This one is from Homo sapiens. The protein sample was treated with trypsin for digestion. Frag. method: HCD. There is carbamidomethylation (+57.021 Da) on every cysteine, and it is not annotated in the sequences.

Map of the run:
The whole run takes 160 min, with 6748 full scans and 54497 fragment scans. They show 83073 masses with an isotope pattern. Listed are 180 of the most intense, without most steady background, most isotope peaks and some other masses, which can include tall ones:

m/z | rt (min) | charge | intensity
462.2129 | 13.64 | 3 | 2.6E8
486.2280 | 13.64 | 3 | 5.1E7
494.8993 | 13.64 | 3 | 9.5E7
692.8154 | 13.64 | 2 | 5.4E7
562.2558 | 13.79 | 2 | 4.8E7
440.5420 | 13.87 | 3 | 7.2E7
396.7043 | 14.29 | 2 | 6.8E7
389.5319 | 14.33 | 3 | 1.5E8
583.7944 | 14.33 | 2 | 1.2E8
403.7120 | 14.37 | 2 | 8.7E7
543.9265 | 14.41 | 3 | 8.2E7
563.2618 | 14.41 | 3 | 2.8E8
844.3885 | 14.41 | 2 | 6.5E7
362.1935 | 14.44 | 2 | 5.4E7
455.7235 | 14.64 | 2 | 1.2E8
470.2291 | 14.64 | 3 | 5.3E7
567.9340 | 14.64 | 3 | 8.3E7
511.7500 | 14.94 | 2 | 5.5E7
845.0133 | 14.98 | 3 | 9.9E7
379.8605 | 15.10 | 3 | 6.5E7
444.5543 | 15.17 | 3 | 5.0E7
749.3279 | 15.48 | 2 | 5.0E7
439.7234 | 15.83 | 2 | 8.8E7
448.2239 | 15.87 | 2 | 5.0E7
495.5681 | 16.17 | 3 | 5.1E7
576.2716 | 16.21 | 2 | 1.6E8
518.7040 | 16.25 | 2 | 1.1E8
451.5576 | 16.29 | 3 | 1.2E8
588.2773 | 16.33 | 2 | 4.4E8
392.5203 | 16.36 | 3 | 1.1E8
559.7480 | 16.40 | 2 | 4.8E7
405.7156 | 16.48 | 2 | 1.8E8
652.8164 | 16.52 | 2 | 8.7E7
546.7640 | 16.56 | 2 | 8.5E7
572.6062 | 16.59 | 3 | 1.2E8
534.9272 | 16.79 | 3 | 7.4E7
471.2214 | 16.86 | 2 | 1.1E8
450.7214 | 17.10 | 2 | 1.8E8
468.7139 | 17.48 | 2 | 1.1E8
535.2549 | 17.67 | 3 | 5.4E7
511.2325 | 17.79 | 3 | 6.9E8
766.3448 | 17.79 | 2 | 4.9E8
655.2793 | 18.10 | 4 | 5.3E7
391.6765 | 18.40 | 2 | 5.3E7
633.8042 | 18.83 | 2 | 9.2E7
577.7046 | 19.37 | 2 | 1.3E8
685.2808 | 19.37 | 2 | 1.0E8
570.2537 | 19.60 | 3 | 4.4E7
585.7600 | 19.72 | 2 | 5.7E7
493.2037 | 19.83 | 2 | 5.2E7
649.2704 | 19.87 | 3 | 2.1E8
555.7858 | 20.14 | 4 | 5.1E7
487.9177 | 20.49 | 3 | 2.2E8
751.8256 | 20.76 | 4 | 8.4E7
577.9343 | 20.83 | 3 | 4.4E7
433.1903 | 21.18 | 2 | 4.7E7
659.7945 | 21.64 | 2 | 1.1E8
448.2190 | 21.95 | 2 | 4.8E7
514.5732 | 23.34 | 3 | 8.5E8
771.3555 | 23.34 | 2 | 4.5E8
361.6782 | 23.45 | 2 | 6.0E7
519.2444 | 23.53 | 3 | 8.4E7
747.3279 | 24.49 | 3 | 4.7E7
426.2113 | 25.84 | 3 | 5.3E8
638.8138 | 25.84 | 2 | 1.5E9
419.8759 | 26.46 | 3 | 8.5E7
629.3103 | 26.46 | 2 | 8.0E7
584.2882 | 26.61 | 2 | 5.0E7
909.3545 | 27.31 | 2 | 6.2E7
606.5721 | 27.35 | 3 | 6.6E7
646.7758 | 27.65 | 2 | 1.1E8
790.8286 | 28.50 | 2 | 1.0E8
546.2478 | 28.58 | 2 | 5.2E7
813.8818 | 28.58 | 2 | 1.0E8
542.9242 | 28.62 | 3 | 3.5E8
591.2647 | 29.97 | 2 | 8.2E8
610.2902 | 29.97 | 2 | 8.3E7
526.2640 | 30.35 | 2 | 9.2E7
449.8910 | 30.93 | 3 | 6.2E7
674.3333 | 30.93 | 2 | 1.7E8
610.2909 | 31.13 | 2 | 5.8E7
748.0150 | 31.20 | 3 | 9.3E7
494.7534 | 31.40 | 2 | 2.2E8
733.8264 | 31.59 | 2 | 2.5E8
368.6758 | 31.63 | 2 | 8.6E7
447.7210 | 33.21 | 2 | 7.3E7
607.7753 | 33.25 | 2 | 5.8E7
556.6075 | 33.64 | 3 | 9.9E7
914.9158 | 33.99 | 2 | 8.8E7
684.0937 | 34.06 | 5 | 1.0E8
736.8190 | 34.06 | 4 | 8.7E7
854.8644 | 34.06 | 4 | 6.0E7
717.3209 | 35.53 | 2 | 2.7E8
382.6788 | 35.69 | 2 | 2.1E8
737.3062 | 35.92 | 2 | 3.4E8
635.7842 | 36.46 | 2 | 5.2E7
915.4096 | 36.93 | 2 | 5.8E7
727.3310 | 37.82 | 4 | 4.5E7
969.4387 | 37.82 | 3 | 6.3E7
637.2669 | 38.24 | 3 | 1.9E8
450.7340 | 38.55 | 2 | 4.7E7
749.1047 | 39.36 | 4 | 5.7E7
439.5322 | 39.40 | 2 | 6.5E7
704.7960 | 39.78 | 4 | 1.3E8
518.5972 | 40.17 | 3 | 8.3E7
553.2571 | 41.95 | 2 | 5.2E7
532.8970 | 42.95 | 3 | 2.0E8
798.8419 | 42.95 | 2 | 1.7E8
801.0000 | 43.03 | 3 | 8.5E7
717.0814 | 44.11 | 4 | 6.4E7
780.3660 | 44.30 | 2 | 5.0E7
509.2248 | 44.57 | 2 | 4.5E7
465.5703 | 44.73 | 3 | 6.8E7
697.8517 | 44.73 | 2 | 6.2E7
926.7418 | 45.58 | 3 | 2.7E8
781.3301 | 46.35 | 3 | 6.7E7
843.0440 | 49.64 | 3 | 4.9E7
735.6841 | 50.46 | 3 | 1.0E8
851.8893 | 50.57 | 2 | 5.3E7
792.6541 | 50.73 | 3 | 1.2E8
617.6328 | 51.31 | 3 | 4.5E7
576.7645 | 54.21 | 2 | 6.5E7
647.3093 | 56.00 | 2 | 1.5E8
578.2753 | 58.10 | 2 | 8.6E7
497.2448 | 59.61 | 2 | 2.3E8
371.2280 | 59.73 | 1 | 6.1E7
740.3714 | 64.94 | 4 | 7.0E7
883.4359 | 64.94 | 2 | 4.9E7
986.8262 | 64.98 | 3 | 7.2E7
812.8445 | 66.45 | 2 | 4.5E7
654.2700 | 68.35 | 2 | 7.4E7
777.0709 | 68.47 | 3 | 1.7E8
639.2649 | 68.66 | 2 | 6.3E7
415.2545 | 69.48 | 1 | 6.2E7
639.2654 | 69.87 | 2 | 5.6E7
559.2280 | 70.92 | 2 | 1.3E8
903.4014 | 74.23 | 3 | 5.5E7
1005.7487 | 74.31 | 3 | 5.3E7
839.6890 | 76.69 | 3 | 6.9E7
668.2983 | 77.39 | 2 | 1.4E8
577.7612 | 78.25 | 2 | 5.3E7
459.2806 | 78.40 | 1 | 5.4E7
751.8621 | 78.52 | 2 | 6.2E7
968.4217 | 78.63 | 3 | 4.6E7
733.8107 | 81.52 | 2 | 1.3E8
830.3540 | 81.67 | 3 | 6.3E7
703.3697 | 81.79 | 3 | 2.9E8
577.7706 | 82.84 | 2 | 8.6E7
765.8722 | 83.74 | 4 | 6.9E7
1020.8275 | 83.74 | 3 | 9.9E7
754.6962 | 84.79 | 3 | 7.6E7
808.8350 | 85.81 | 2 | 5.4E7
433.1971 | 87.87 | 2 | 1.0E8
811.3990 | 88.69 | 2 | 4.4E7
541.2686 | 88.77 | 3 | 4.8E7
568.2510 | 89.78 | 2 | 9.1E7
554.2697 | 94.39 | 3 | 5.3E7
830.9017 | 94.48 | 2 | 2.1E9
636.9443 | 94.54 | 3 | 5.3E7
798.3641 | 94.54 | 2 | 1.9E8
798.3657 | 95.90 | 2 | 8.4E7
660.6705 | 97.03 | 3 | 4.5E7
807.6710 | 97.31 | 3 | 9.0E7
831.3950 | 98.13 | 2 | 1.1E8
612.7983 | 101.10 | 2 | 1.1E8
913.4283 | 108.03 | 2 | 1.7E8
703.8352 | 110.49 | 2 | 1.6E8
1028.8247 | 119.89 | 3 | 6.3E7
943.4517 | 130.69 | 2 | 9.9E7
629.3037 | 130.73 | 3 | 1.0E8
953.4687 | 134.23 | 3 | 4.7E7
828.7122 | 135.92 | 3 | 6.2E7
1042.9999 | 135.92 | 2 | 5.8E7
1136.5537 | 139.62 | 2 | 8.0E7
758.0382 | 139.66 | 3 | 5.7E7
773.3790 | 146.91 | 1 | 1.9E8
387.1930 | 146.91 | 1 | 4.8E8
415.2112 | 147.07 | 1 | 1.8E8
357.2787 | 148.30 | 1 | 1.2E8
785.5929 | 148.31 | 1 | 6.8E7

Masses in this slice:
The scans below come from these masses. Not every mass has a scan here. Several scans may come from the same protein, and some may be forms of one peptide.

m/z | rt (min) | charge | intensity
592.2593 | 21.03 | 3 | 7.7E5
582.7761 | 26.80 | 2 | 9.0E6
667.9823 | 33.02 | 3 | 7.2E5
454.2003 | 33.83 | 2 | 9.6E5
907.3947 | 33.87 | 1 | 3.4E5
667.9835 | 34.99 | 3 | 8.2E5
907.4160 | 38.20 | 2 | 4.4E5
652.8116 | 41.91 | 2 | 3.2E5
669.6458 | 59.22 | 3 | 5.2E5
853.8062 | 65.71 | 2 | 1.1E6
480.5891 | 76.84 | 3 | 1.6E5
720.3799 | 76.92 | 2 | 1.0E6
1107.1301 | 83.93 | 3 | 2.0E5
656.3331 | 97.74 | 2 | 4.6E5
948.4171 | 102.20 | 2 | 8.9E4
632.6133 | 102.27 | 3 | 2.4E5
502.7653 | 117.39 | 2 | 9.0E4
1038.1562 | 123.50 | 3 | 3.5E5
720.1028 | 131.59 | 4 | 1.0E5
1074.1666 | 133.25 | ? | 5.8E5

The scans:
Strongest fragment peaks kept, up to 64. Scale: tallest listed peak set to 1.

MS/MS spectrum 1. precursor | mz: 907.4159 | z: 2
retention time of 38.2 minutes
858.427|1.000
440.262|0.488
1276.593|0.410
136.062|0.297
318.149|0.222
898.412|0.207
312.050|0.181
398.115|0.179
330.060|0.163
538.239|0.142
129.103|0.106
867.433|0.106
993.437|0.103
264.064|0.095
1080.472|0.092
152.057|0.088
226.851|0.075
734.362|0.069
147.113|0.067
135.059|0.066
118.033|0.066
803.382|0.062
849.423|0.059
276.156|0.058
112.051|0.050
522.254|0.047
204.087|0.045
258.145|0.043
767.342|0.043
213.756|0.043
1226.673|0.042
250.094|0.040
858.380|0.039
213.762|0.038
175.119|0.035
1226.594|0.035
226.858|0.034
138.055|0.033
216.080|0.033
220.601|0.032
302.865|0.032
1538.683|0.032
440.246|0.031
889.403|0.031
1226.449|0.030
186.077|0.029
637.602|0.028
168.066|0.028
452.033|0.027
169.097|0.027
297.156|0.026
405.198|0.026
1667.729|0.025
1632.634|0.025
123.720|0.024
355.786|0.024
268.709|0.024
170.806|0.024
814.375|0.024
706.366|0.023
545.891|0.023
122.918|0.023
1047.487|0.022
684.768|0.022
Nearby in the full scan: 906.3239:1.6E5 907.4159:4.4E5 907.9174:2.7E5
Best candidate: SRLT(+79.97)PVSPESSSTEEK
Est. probability: 50%
Could also be: S(+79.97)RLTPVSPESSSTEEK (confidence 40%)
Assignments (top candidate):
* 147.113 = y1
* 276.156 = y2
* 405.198 = y3
* 767.342 = y7
* 993.437 = y9
* 1080.472 = y10
* 1276.593 = y12
* 538.239 = b4
* 734.362 = b6
* 1047.487 = b9
* 1538.683 = b14
* 1667.729 = b15
* 129.103 = y1-18
* 258.145 = y2-18
* 440.262 = b4-98
* 803.382 = b7-18
* 706.366 = a6
* 858.427 = precursor-98^2
* 898.412 = precursor-18^2

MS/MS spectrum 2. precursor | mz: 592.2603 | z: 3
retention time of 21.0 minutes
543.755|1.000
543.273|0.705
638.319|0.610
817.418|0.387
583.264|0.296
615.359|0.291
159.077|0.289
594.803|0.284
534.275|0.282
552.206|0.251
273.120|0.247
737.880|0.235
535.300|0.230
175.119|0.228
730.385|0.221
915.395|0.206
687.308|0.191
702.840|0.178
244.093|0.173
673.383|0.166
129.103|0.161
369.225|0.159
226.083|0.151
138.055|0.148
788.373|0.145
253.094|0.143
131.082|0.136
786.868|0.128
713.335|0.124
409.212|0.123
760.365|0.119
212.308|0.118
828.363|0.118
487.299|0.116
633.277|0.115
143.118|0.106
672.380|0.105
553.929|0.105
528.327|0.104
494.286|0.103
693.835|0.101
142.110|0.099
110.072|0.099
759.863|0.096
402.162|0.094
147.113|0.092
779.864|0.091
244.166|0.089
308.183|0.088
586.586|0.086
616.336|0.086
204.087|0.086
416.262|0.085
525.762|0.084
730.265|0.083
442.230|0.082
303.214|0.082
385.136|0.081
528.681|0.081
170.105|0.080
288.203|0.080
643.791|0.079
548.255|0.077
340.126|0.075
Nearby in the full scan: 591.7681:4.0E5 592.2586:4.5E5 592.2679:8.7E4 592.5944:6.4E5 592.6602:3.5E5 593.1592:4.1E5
Best candidate: TGNESGSNLSDSGS(+79.97)VKR
Est. probability: 90%
Could also be: TGNESGSNLSDS(+79.97)GSVKR (confidence 5%)
Assignments (top candidate):
* 175.119 = y1
* 303.214 = y2
* 713.335 = y6
* 828.363 = y7
* 915.395 = y8
* 643.791 = y12^2
* 687.308 = y13^2
* 159.077 = b2
* 273.120 = b3
* 402.162 = b4
* 528.327 = y5-98
* 615.359 = y6-98
* 308.183 = y6-98^2
* 730.385 = y7-98
* 817.418 = y8-98
* 409.212 = y8-98^2
* 594.803 = y12-98^2
* 638.319 = y13-98^2
* 702.840 = y14-98^2
* 759.863 = y15-98^2
* 788.373 = y16-98^2
* 385.136 = b4-17
* 730.265 = b8-17
* 131.082 = a2
* 586.586 = precursor-17^3
* 226.083 = int NE-18
* 244.093 = int NE
* 760.365 = y15-98^2 M+1

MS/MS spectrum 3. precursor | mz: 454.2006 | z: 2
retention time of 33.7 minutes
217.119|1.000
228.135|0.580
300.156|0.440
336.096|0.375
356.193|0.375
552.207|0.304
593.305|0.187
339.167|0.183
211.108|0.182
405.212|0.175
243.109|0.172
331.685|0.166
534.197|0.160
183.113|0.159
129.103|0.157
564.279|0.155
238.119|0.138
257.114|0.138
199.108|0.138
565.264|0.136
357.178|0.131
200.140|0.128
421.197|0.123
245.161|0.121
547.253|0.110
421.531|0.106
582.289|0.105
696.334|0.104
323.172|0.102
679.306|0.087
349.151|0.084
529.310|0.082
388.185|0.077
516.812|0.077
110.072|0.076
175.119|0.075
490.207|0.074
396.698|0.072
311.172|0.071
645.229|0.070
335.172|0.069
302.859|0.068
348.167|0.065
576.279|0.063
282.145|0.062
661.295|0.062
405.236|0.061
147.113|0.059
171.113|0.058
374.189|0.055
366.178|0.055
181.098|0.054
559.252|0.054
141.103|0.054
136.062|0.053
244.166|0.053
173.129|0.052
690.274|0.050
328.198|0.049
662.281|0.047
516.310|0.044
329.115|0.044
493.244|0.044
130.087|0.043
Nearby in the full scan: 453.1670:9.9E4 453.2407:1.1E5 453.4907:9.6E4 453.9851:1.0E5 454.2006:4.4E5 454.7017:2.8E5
Best candidate: LNQPGT(+79.97)PT
Est. probability: 99%
Assignments:
* 217.119 = y2
* 552.207 = y5
* 228.135 = b2
* 356.193 = b3
* 199.108 = y2-18
* 300.156 = y3-98
* 357.178 = y4-98
* 534.197 = y5-18
* 582.289 = y6-98
* 696.334 = y7-98
* 211.108 = b2-17
* 339.167 = b3-17
* 493.244 = b5-17
* 593.305 = b6-98
* 200.140 = a2
* 328.198 = a3
* 405.212 = precursor-98^2
* 243.109 = int NQ
* 336.096 = int PGT(+79.97)

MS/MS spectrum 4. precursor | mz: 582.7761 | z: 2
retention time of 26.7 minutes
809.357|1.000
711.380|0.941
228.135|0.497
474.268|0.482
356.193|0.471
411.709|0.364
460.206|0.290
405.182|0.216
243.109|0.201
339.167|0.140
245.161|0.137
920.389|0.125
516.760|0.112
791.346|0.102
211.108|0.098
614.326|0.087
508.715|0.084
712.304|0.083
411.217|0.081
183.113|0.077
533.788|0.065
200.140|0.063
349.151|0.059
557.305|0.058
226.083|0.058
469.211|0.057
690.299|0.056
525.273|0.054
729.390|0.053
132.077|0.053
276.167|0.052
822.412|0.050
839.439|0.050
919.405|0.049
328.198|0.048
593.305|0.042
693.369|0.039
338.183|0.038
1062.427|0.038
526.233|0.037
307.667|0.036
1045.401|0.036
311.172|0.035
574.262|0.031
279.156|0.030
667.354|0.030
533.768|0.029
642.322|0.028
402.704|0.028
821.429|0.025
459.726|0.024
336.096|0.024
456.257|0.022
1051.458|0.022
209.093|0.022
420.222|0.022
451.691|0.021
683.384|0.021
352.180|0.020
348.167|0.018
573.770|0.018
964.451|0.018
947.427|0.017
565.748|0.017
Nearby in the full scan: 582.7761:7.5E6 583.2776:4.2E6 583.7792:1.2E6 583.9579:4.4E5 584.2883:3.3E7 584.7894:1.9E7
Against scan 3, this peptide measures about 257.15 Da heavier. Shared peaks include scan 3's b2 and b3. Shifted by that mass: scan 3's y2 to 474.268 (y4 here), y5 to 809.357 (y7 here).
Best candidate: LNQPGT(+79.97)PTRT
Est. probability: 99%
Assignments:
* 276.167 = y2
* 474.268 = y4
* 712.304 = y6
* 809.357 = y7
* 405.182 = y7^2
* 469.211 = y8^2
* 1051.458 = y9
* 526.233 = y9^2
* 228.135 = b2
* 356.193 = b3
* 456.257 = y4-18
* 557.305 = y5-98
* 279.156 = y5-98^2
* 614.326 = y6-98
* 307.667 = y6-98^2
* 711.380 = y7-98
* 791.346 = y7-18
* 839.439 = y8-98
* 919.405 = y8-18
* 920.389 = y8-17
* 420.222 = y8-98^2
* 460.206 = y8-18^2
* 211.108 = b2-17
* 338.183 = b3-18
* 339.167 = b3-17
* 593.305 = b6-98
* 200.140 = a2
* 328.198 = a3
* 533.788 = precursor-98^2
* 573.770 = precursor-18^2
* 574.262 = precursor-17^2
* 243.109 = int NQ
* 336.096 = int PGT(+79.97)
* 690.299 = int PGT(+79.97)PTR

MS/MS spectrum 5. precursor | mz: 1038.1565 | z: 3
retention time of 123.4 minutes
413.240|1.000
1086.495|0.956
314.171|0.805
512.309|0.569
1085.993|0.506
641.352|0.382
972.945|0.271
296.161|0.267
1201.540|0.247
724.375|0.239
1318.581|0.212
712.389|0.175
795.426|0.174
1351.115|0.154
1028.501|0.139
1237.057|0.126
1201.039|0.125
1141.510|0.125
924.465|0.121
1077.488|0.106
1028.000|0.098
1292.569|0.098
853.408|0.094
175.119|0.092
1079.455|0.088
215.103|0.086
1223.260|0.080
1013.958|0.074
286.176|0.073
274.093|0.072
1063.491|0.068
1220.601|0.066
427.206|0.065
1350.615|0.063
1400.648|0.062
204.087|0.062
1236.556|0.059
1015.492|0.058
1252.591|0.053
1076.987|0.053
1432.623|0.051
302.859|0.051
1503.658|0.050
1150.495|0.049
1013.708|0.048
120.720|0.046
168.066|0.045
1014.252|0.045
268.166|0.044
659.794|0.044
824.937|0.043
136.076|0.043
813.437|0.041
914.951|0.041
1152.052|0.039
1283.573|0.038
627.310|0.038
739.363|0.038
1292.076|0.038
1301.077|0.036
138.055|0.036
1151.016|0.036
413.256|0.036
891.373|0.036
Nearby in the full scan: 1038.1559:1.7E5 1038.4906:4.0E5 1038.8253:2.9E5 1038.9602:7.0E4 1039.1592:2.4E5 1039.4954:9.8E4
Best candidate: no confident match

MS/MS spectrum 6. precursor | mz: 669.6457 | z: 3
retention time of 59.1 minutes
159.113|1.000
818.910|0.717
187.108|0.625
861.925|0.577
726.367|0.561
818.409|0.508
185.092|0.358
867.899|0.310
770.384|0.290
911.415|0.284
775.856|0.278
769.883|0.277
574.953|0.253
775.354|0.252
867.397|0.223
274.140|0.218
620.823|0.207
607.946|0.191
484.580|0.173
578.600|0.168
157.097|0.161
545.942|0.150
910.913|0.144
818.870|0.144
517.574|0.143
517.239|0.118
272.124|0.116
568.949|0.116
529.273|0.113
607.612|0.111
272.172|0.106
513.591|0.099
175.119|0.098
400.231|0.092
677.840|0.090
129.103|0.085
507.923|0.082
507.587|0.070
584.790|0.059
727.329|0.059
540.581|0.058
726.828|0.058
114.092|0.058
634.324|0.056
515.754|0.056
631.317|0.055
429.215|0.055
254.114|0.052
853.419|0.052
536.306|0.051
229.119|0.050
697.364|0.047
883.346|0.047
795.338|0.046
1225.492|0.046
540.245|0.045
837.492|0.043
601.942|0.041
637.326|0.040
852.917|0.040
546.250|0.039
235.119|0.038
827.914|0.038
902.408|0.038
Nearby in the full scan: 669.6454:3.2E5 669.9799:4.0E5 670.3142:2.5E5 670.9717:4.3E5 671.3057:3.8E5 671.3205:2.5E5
Best candidate: SVSPSPSVLS(+79.97)EGRDEPQR
Est. probability: 98%
Assignments:
* 175.119 = y1
* 400.231 = y3
* 529.273 = y4
* 429.215 = y7^2
* 726.828 = y12^2
* 775.354 = y13^2
* 818.870 = y14^2
* 867.397 = y15^2
* 578.600 = y15^3
* 910.913 = y16^2
* 607.612 = y16^3
* 187.108 = b2
* 274.140 = b3
* 584.790 = y10-98^2
* 634.324 = y11-98^2
* 677.840 = y12-98^2
* 726.367 = y13-98^2
* 769.883 = y14-98^2
* 818.409 = y15-98^2
* 861.925 = y16-98^2
* 902.408 = y16-17^2
* 159.113 = a2
* 157.097 = int SP-28
* 185.092 = int SP
* 254.114 = int SPS-18
* 272.124 = int SPS
* 607.946 = y16^3 M+1
* 727.329 = y12^2 M+1
* 770.384 = y14-98^2 M+1
* 775.856 = y13^2 M+1
* 818.910 = y15-98^2 M+1
* 867.899 = y15^2 M+1
* 911.415 = y16^2 M+1

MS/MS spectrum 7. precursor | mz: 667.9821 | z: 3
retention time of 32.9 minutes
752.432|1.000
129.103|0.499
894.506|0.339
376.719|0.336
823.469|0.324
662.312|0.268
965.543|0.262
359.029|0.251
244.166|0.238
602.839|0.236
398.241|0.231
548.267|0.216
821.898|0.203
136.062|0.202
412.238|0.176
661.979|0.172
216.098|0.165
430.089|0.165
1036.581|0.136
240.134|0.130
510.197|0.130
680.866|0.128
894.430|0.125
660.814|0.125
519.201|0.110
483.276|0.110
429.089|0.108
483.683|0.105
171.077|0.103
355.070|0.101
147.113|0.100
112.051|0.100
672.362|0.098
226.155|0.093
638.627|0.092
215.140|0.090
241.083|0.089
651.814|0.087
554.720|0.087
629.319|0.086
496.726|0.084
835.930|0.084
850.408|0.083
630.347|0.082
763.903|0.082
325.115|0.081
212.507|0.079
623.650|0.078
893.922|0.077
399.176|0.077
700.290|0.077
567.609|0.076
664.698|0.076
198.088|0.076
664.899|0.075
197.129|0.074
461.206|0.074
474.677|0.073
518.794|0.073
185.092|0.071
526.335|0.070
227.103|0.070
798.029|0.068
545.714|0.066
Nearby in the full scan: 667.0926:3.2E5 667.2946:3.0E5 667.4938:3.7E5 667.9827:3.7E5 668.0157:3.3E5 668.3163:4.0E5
Best candidate: QSSGPSSS(+79.97)PAAAAAPEKPGPK
Est. probability: 75%
Could also be: QSSGPSS(+79.97)SPAAAAAPEKPGPK (confidence 20%)
Assignments (top candidate):
* 147.113 = y1
* 244.166 = y2
* 398.241 = y4
* 526.335 = y5
* 752.432 = y7
* 376.719 = y7^2
* 823.469 = y8
* 412.238 = y8^2
* 894.506 = y9
* 965.543 = y10
* 483.276 = y10^2
* 1036.581 = y11
* 518.794 = y11^2
* 602.839 = y13^2
* 821.898 = y17^2
* 850.408 = y18^2
* 893.922 = y19^2
* 216.098 = b2
* 129.103 = y1-18
* 226.155 = y2-18
* 680.866 = y15-98^2
* 198.088 = b2-18
* 700.290 = b8-98
* 661.979 = precursor-18^3
* 662.312 = precursor-17^3
* 185.092 = int PS
* 227.103 = int PE
* 240.134 = int PAA
* 894.430 = y19^2 M+1

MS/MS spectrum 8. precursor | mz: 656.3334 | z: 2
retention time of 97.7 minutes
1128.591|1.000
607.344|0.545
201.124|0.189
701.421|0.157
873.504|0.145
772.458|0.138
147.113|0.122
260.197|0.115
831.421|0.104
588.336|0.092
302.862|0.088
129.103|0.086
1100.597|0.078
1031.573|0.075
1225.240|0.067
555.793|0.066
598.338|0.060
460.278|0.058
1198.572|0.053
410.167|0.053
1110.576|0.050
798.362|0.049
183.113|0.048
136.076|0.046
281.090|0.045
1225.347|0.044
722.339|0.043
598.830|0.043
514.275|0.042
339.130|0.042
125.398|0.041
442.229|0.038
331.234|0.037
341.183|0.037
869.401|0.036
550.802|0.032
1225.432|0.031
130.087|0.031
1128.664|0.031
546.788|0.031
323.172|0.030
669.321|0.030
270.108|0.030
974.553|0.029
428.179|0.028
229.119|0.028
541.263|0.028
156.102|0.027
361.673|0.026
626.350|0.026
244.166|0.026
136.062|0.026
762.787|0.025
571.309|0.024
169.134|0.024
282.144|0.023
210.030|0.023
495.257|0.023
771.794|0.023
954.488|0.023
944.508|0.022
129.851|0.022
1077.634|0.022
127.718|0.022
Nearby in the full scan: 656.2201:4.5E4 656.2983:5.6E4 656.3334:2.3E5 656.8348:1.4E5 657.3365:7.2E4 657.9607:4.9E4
Best candidate: IS(+79.97)GTTALQEALK
Est. probability: 99%
Assignments:
* 147.113 = y1
* 260.197 = y2
* 331.234 = y3
* 460.278 = y4
* 588.336 = y5
* 701.421 = y6
* 772.458 = y7
* 873.504 = y8
* 974.553 = y9
* 1031.573 = y10
* 1198.572 = y11
* 281.090 = b2
* 129.103 = y1-18
* 130.087 = y1-17
* 571.309 = y5-17
* 1100.597 = y11-98
* 550.802 = y11-98^2
* 183.113 = b2-98
* 341.183 = b4-98
* 442.229 = b5-98
* 626.350 = b7-98
* 954.488 = b10-98
* 607.344 = precursor-98^2

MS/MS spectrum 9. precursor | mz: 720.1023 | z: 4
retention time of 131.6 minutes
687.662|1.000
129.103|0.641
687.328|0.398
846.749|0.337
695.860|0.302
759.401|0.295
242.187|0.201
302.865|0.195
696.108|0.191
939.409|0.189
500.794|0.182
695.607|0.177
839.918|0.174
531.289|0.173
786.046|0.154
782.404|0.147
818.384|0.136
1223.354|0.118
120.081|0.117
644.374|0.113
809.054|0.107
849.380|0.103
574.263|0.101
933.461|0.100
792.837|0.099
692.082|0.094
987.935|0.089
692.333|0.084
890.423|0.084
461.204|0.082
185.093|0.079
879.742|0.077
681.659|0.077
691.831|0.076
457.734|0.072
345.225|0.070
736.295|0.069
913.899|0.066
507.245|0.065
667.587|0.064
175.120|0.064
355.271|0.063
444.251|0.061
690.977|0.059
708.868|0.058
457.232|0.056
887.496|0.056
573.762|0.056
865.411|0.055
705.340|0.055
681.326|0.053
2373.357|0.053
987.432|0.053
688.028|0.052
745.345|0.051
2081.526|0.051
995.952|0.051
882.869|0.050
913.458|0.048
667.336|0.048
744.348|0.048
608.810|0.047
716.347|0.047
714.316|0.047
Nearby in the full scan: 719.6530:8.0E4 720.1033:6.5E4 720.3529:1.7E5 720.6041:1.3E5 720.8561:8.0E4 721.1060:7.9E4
Best candidate: LKIS(+79.97)PEQHWDFTAEDLKDLGEIGR
Est. probability: 99%
Assignments:
* 175.120 = y1
* 345.225 = y3
* 531.289 = y5
* 644.374 = y6
* 759.401 = y7
* 887.496 = y8
* 444.251 = y8^2
* 500.794 = y9^2
* 708.868 = y13^2
* 782.404 = y14^2
* 839.918 = y15^2
* 786.046 = y20^3
* 691.831 = y23^4
* 242.187 = b2
* 355.271 = b3
* 507.245 = b8^2
* 939.409 = b15^2
* 995.952 = b16^2
* 745.345 = b18^3
* 608.810 = b10-98^2
* 890.423 = b15-98^2
* 987.432 = b16-17^2
* 695.607 = precursor-98^4
* 120.081 = F immonium
* 692.082 = y23^4 M+1
* 692.333 = y23^4 M+2
* 695.860 = precursor-98^4 M+1
* 696.108 = precursor-98^4 M+2
* 987.935 = b16-17^2 M+1

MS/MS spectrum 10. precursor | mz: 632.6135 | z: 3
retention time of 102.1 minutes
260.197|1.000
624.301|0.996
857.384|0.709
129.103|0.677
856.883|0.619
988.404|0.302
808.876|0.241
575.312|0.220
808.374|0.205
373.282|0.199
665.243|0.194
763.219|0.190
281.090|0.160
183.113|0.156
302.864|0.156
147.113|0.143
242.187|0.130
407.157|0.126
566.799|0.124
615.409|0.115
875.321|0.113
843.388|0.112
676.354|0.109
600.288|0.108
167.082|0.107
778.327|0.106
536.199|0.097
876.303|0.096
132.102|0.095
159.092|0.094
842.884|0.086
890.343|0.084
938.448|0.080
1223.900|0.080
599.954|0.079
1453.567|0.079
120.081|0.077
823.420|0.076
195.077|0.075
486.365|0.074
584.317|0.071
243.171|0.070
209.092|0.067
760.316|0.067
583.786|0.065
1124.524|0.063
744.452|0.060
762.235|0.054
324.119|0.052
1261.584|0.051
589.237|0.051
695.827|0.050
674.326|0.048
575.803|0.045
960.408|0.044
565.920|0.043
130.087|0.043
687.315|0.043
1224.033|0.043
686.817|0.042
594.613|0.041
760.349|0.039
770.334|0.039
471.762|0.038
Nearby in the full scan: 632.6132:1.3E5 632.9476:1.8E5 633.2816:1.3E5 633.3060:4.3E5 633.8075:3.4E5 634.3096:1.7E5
Best candidate: IS(+79.97)PEQHWDFTAEDLK
Est. probability: 99%
Assignments:
* 147.113 = y1
* 260.197 = y2
* 676.354 = y6
* 823.420 = y7
* 938.448 = y8
* 1124.524 = y9
* 1261.584 = y10
* 808.374 = y13^2
* 281.090 = b2
* 129.103 = y1-18
* 130.087 = y1-17
* 242.187 = y2-18
* 243.171 = y2-17
* 686.817 = y11-17^2
* 842.884 = y14-98^2
* 183.113 = b2-98
* 674.326 = b6-98
* 599.954 = precursor-98^3
* 120.081 = F immonium
* 159.092 = W immonium
* 600.288 = precursor-98^3 M+1
* 687.315 = y11-17^2 M+1
* 808.876 = y13^2 M+1
* 843.388 = y14-98^2 M+1

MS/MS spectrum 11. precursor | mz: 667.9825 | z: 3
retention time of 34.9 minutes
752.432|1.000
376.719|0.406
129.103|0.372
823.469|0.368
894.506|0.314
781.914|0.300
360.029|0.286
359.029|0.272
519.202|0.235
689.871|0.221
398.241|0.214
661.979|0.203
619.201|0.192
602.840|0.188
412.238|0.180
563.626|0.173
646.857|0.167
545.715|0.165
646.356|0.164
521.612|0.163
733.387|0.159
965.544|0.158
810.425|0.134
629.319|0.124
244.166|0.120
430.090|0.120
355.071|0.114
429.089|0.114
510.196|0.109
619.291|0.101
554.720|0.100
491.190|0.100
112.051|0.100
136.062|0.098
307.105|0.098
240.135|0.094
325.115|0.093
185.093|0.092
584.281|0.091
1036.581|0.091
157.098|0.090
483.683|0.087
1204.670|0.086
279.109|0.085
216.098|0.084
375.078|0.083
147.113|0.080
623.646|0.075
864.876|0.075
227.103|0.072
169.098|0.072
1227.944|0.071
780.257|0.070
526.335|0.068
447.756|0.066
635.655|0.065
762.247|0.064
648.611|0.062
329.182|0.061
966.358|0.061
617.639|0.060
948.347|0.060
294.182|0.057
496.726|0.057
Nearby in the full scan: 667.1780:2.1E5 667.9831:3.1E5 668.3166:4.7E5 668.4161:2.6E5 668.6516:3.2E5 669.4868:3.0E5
Best candidate: QSS(+79.97)GPSSSPAAAAAPEKPGPK
Est. probability: 85%
Could also be: QS(+79.97)SGPSSSPAAAAAPEKPGPK (confidence 10%)
Assignments (top candidate):
* 147.113 = y1
* 244.166 = y2
* 398.241 = y4
* 526.335 = y5
* 752.432 = y7
* 376.719 = y7^2
* 823.469 = y8
* 412.238 = y8^2
* 894.506 = y9
* 447.756 = y9^2
* 965.544 = y10
* 1036.581 = y11
* 1204.670 = y13
* 602.840 = y13^2
* 646.356 = y14^2
* 689.871 = y15^2
* 733.387 = y16^2
* 781.914 = y17^2
* 810.425 = y18^2
* 216.098 = b2
* 966.358 = b10
* 129.103 = y1-18
* 780.257 = b8-18
* 948.347 = b10-18
* 661.979 = precursor-18^3
* 157.098 = int PS-28
* 169.098 = int PA
* 185.093 = int PS
* 227.103 = int PE
* 240.135 = int PAA
* 646.857 = y14^2 M+1

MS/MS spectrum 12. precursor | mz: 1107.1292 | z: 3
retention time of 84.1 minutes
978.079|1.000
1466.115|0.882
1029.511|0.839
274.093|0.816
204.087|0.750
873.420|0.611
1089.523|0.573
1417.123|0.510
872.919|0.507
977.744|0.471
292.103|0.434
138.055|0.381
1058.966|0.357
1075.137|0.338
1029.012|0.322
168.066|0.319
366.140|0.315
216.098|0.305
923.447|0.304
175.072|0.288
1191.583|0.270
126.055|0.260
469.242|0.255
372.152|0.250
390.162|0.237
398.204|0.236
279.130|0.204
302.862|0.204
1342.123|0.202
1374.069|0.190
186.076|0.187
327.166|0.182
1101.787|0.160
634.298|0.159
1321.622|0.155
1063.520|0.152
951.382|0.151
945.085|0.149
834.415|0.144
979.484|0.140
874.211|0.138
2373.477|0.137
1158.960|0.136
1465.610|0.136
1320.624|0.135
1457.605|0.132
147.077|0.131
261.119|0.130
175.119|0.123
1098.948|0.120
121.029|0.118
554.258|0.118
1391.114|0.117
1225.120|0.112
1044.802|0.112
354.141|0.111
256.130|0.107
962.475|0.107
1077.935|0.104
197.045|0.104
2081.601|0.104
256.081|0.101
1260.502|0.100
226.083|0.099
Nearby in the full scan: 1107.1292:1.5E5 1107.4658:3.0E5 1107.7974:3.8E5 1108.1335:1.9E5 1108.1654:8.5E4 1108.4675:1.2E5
Best candidate: SSSQPSSCCS(+79.97)DPSKPGGNVEGATQSLAEQMR
Est. probability: 45%
Could also be: SSSQPSS(+79.97)CCSDPSKPGGNVEGATQSLAEQMR (confidence 30%); SSSQPS(+79.97)SCCSDPSKPGGNVEGATQSLAEQMR (confidence 10%)
Assignments (top candidate):
* 175.119 = y1
* 634.298 = y5
* 834.415 = y7
* 962.475 = y8
* 1063.520 = y9
* 1191.583 = y11
* 1320.624 = y12
* 872.919 = y17^2
* 1029.012 = y20^2
* 1465.610 = y27^2
* 175.072 = b2
* 390.162 = b4
* 372.152 = b4-18
* 147.077 = a2
* 873.420 = y17^2 M+1
* 1321.622 = y12 M+1

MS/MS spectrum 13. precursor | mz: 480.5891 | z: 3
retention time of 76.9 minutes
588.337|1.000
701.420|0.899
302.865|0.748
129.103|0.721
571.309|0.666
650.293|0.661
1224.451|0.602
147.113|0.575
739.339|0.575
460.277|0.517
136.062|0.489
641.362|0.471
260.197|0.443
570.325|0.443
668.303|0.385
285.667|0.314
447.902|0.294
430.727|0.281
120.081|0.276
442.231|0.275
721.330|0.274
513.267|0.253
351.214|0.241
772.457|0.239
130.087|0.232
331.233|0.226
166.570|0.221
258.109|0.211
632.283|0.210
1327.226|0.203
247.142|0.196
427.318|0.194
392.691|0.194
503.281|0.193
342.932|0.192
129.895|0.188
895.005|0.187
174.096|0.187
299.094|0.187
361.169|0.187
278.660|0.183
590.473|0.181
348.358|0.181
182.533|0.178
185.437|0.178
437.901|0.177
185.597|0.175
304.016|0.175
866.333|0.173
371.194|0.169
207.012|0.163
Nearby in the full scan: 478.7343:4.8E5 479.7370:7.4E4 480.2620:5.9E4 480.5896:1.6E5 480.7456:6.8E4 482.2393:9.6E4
Against scan 8, this peptide measures about 128.09 Da heavier. Recurring here: scan 8's y1, y2, y3, y4, y5, y6 and y7.
Best candidate: KIS(+79.97)GTTALQEALK
Est. probability: 90%
Could also be: KISGT(+79.97)TALQEALK (confidence 10%)
Assignments (top candidate):
* 147.113 = y1
* 260.197 = y2
* 331.233 = y3
* 460.277 = y4
* 588.337 = y5
* 701.420 = y6
* 351.214 = y6^2
* 772.457 = y7
* 668.303 = b6
* 739.339 = b7
* 129.103 = y1-18
* 130.087 = y1-17
* 571.309 = y5-17
* 570.325 = b6-98
* 650.293 = b6-18
* 285.667 = b6-98^2
* 641.362 = b7-98
* 721.330 = b7-18
* 361.169 = b7-18^2
* 258.109 = int QE
* 371.194 = int LQE
* 442.231 = int ALQE

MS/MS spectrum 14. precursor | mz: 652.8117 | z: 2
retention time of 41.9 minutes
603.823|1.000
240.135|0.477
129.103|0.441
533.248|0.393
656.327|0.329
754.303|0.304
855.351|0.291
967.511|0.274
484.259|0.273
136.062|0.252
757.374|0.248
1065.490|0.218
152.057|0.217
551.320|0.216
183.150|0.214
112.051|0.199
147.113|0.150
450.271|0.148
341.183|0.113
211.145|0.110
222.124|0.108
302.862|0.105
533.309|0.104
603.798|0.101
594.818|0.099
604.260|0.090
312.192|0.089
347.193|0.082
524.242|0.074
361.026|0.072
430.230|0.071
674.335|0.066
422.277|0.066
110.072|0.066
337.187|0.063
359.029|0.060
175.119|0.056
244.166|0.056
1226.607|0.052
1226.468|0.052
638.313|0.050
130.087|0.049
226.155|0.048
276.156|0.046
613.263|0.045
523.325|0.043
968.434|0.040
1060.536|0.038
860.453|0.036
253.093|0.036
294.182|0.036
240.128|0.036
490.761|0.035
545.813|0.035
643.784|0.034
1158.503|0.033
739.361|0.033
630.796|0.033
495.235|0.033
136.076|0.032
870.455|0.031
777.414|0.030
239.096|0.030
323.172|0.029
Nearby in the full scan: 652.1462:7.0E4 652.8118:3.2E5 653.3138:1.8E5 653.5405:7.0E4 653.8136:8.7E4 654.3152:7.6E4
Best candidate: (-17.03)-QKPITPET(+79.97)AEK
Est. probability: 99%
Assignments:
* 147.113 = y1
* 276.156 = y2
* 347.193 = y3
* 754.303 = y6
* 855.351 = y7
* 968.434 = y8
* 1065.490 = y9
* 533.248 = y9^2
* 240.135 = b2
* 337.187 = b3
* 450.271 = b4
* 551.320 = b5
* 777.414 = b7
* 1158.503 = b10
* 129.103 = y1-18
* 130.087 = y1-17
* 430.230 = y4-98
* 656.327 = y6-98
* 757.374 = y7-98
* 870.455 = y8-98
* 967.511 = y9-98
* 484.259 = y9-98^2
* 524.242 = y9-18^2
* 222.124 = b2-18
* 533.309 = b5-18
* 860.453 = b8-98
* 1060.536 = b10-98
* 422.277 = a4
* 523.325 = a5
* 603.823 = precursor-98^2
* 183.150 = int PI-28
* 211.145 = int PI
* 226.155 = int KP
* 294.182 = int PIT-18
* 312.192 = int PIT

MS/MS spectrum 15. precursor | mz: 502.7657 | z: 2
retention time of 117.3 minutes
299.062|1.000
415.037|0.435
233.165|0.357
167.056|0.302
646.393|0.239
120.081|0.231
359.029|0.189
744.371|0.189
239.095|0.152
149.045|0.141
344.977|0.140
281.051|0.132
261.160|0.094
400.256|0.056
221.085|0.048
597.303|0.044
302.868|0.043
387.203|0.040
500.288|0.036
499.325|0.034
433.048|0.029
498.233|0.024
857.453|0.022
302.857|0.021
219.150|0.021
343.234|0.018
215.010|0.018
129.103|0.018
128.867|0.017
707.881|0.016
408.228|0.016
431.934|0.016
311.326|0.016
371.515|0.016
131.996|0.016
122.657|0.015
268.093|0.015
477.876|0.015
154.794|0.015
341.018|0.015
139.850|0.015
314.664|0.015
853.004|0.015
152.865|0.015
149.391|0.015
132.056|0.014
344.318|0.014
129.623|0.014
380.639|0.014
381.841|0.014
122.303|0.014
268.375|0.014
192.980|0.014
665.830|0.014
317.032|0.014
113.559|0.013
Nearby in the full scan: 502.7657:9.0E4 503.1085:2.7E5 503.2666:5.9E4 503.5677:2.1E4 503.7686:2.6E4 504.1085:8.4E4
Best candidate: FIFVGT(+79.97)LK
Est. probability: 99%
Assignments:
* 498.233 = y4
* 597.303 = y5
* 744.371 = y6
* 857.453 = y7
* 261.160 = b2
* 408.228 = b3
* 129.103 = y1-18
* 343.234 = y3-98
* 400.256 = y4-98
* 499.325 = y5-98
* 646.393 = y6-98
* 233.165 = a2
* 120.081 = F immonium

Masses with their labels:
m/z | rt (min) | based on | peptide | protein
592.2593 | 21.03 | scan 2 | TGNESGSNLSDSGS(+79.97)VKR (site uncertain) | CLIP2
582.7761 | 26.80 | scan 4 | LNQPGT(+79.97)PTRT | MAP2K2
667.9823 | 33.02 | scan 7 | QSSGPSSS(+79.97)PAAAAAPEKPGPK (site uncertain) | CLIP2
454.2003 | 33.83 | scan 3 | LNQPGT(+79.97)PT | MAP2K2
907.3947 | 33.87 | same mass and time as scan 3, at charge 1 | LNQPGT(+79.97)PT | MAP2K2
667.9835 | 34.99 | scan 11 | QSS(+79.97)GPSSSPAAAAAPEKPGPK (site uncertain) | CLIP2
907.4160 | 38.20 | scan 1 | SRLT(+79.97)PVSPESSSTEEK (site uncertain) | SQSTM1
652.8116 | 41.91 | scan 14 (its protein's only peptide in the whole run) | (-17.03)-QKPITPET(+79.97)AEK | CDC42 (rests on one peptide)
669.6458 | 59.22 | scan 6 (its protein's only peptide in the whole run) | SVSPSPSVLS(+79.97)EGRDEPQR | CADPS2 (rests on one peptide)
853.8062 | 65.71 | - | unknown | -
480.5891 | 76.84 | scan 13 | KIS(+79.97)GTTALQEALK (site uncertain) | CLIP2 (or a close relative)
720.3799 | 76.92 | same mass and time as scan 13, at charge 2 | KIS(+79.97)GTTALQEALK (site uncertain) | CLIP2 (or a close relative)
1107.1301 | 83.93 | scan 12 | SSSQPSSCCS(+79.97)DPSKPGGNVEGATQSLAEQMR (site uncertain) | SQSTM1
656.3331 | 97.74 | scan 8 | IS(+79.97)GTTALQEALK | CLIP2 (or a close relative)
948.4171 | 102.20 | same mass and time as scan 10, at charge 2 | IS(+79.97)PEQHWDFTAEDLK | MAP2K4
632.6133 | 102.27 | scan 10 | IS(+79.97)PEQHWDFTAEDLK | MAP2K4
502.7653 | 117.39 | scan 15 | FIFVGT(+79.97)LK | OTUD7B
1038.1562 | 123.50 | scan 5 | unknown | -
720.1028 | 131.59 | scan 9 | LKIS(+79.97)PEQHWDFTAEDLKDLGEIGR | MAP2K4
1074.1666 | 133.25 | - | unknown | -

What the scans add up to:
- Scans 1 and 12: 2 peptides of Sequestosome-1 (SQSTM1, Q13501). These scans cover residues 266-312 of its 440 residues.
- Scans 2, 7, 8, 11 and 13: 4 peptides of CAP-Gly domain-containing linker protein 2 (CLIP2, Q9UDT6). These scans cover residues 47-67, 198-214 and 350-362 of its 1046 residues. 2 of the peptides could also come from a close relative.
- Scans 3 and 4: 2 peptides of Dual specificity mitogen-activated protein kinase kinase 2 (MAP2K2, P36507). These scans cover residues 389-398 of its 400 residues.
- Scans 9 and 10: 2 peptides of Dual specificity mitogen-activated protein kinase kinase 4 (MAP2K4, P45985). These scans cover residues 87-110 of its 399 residues.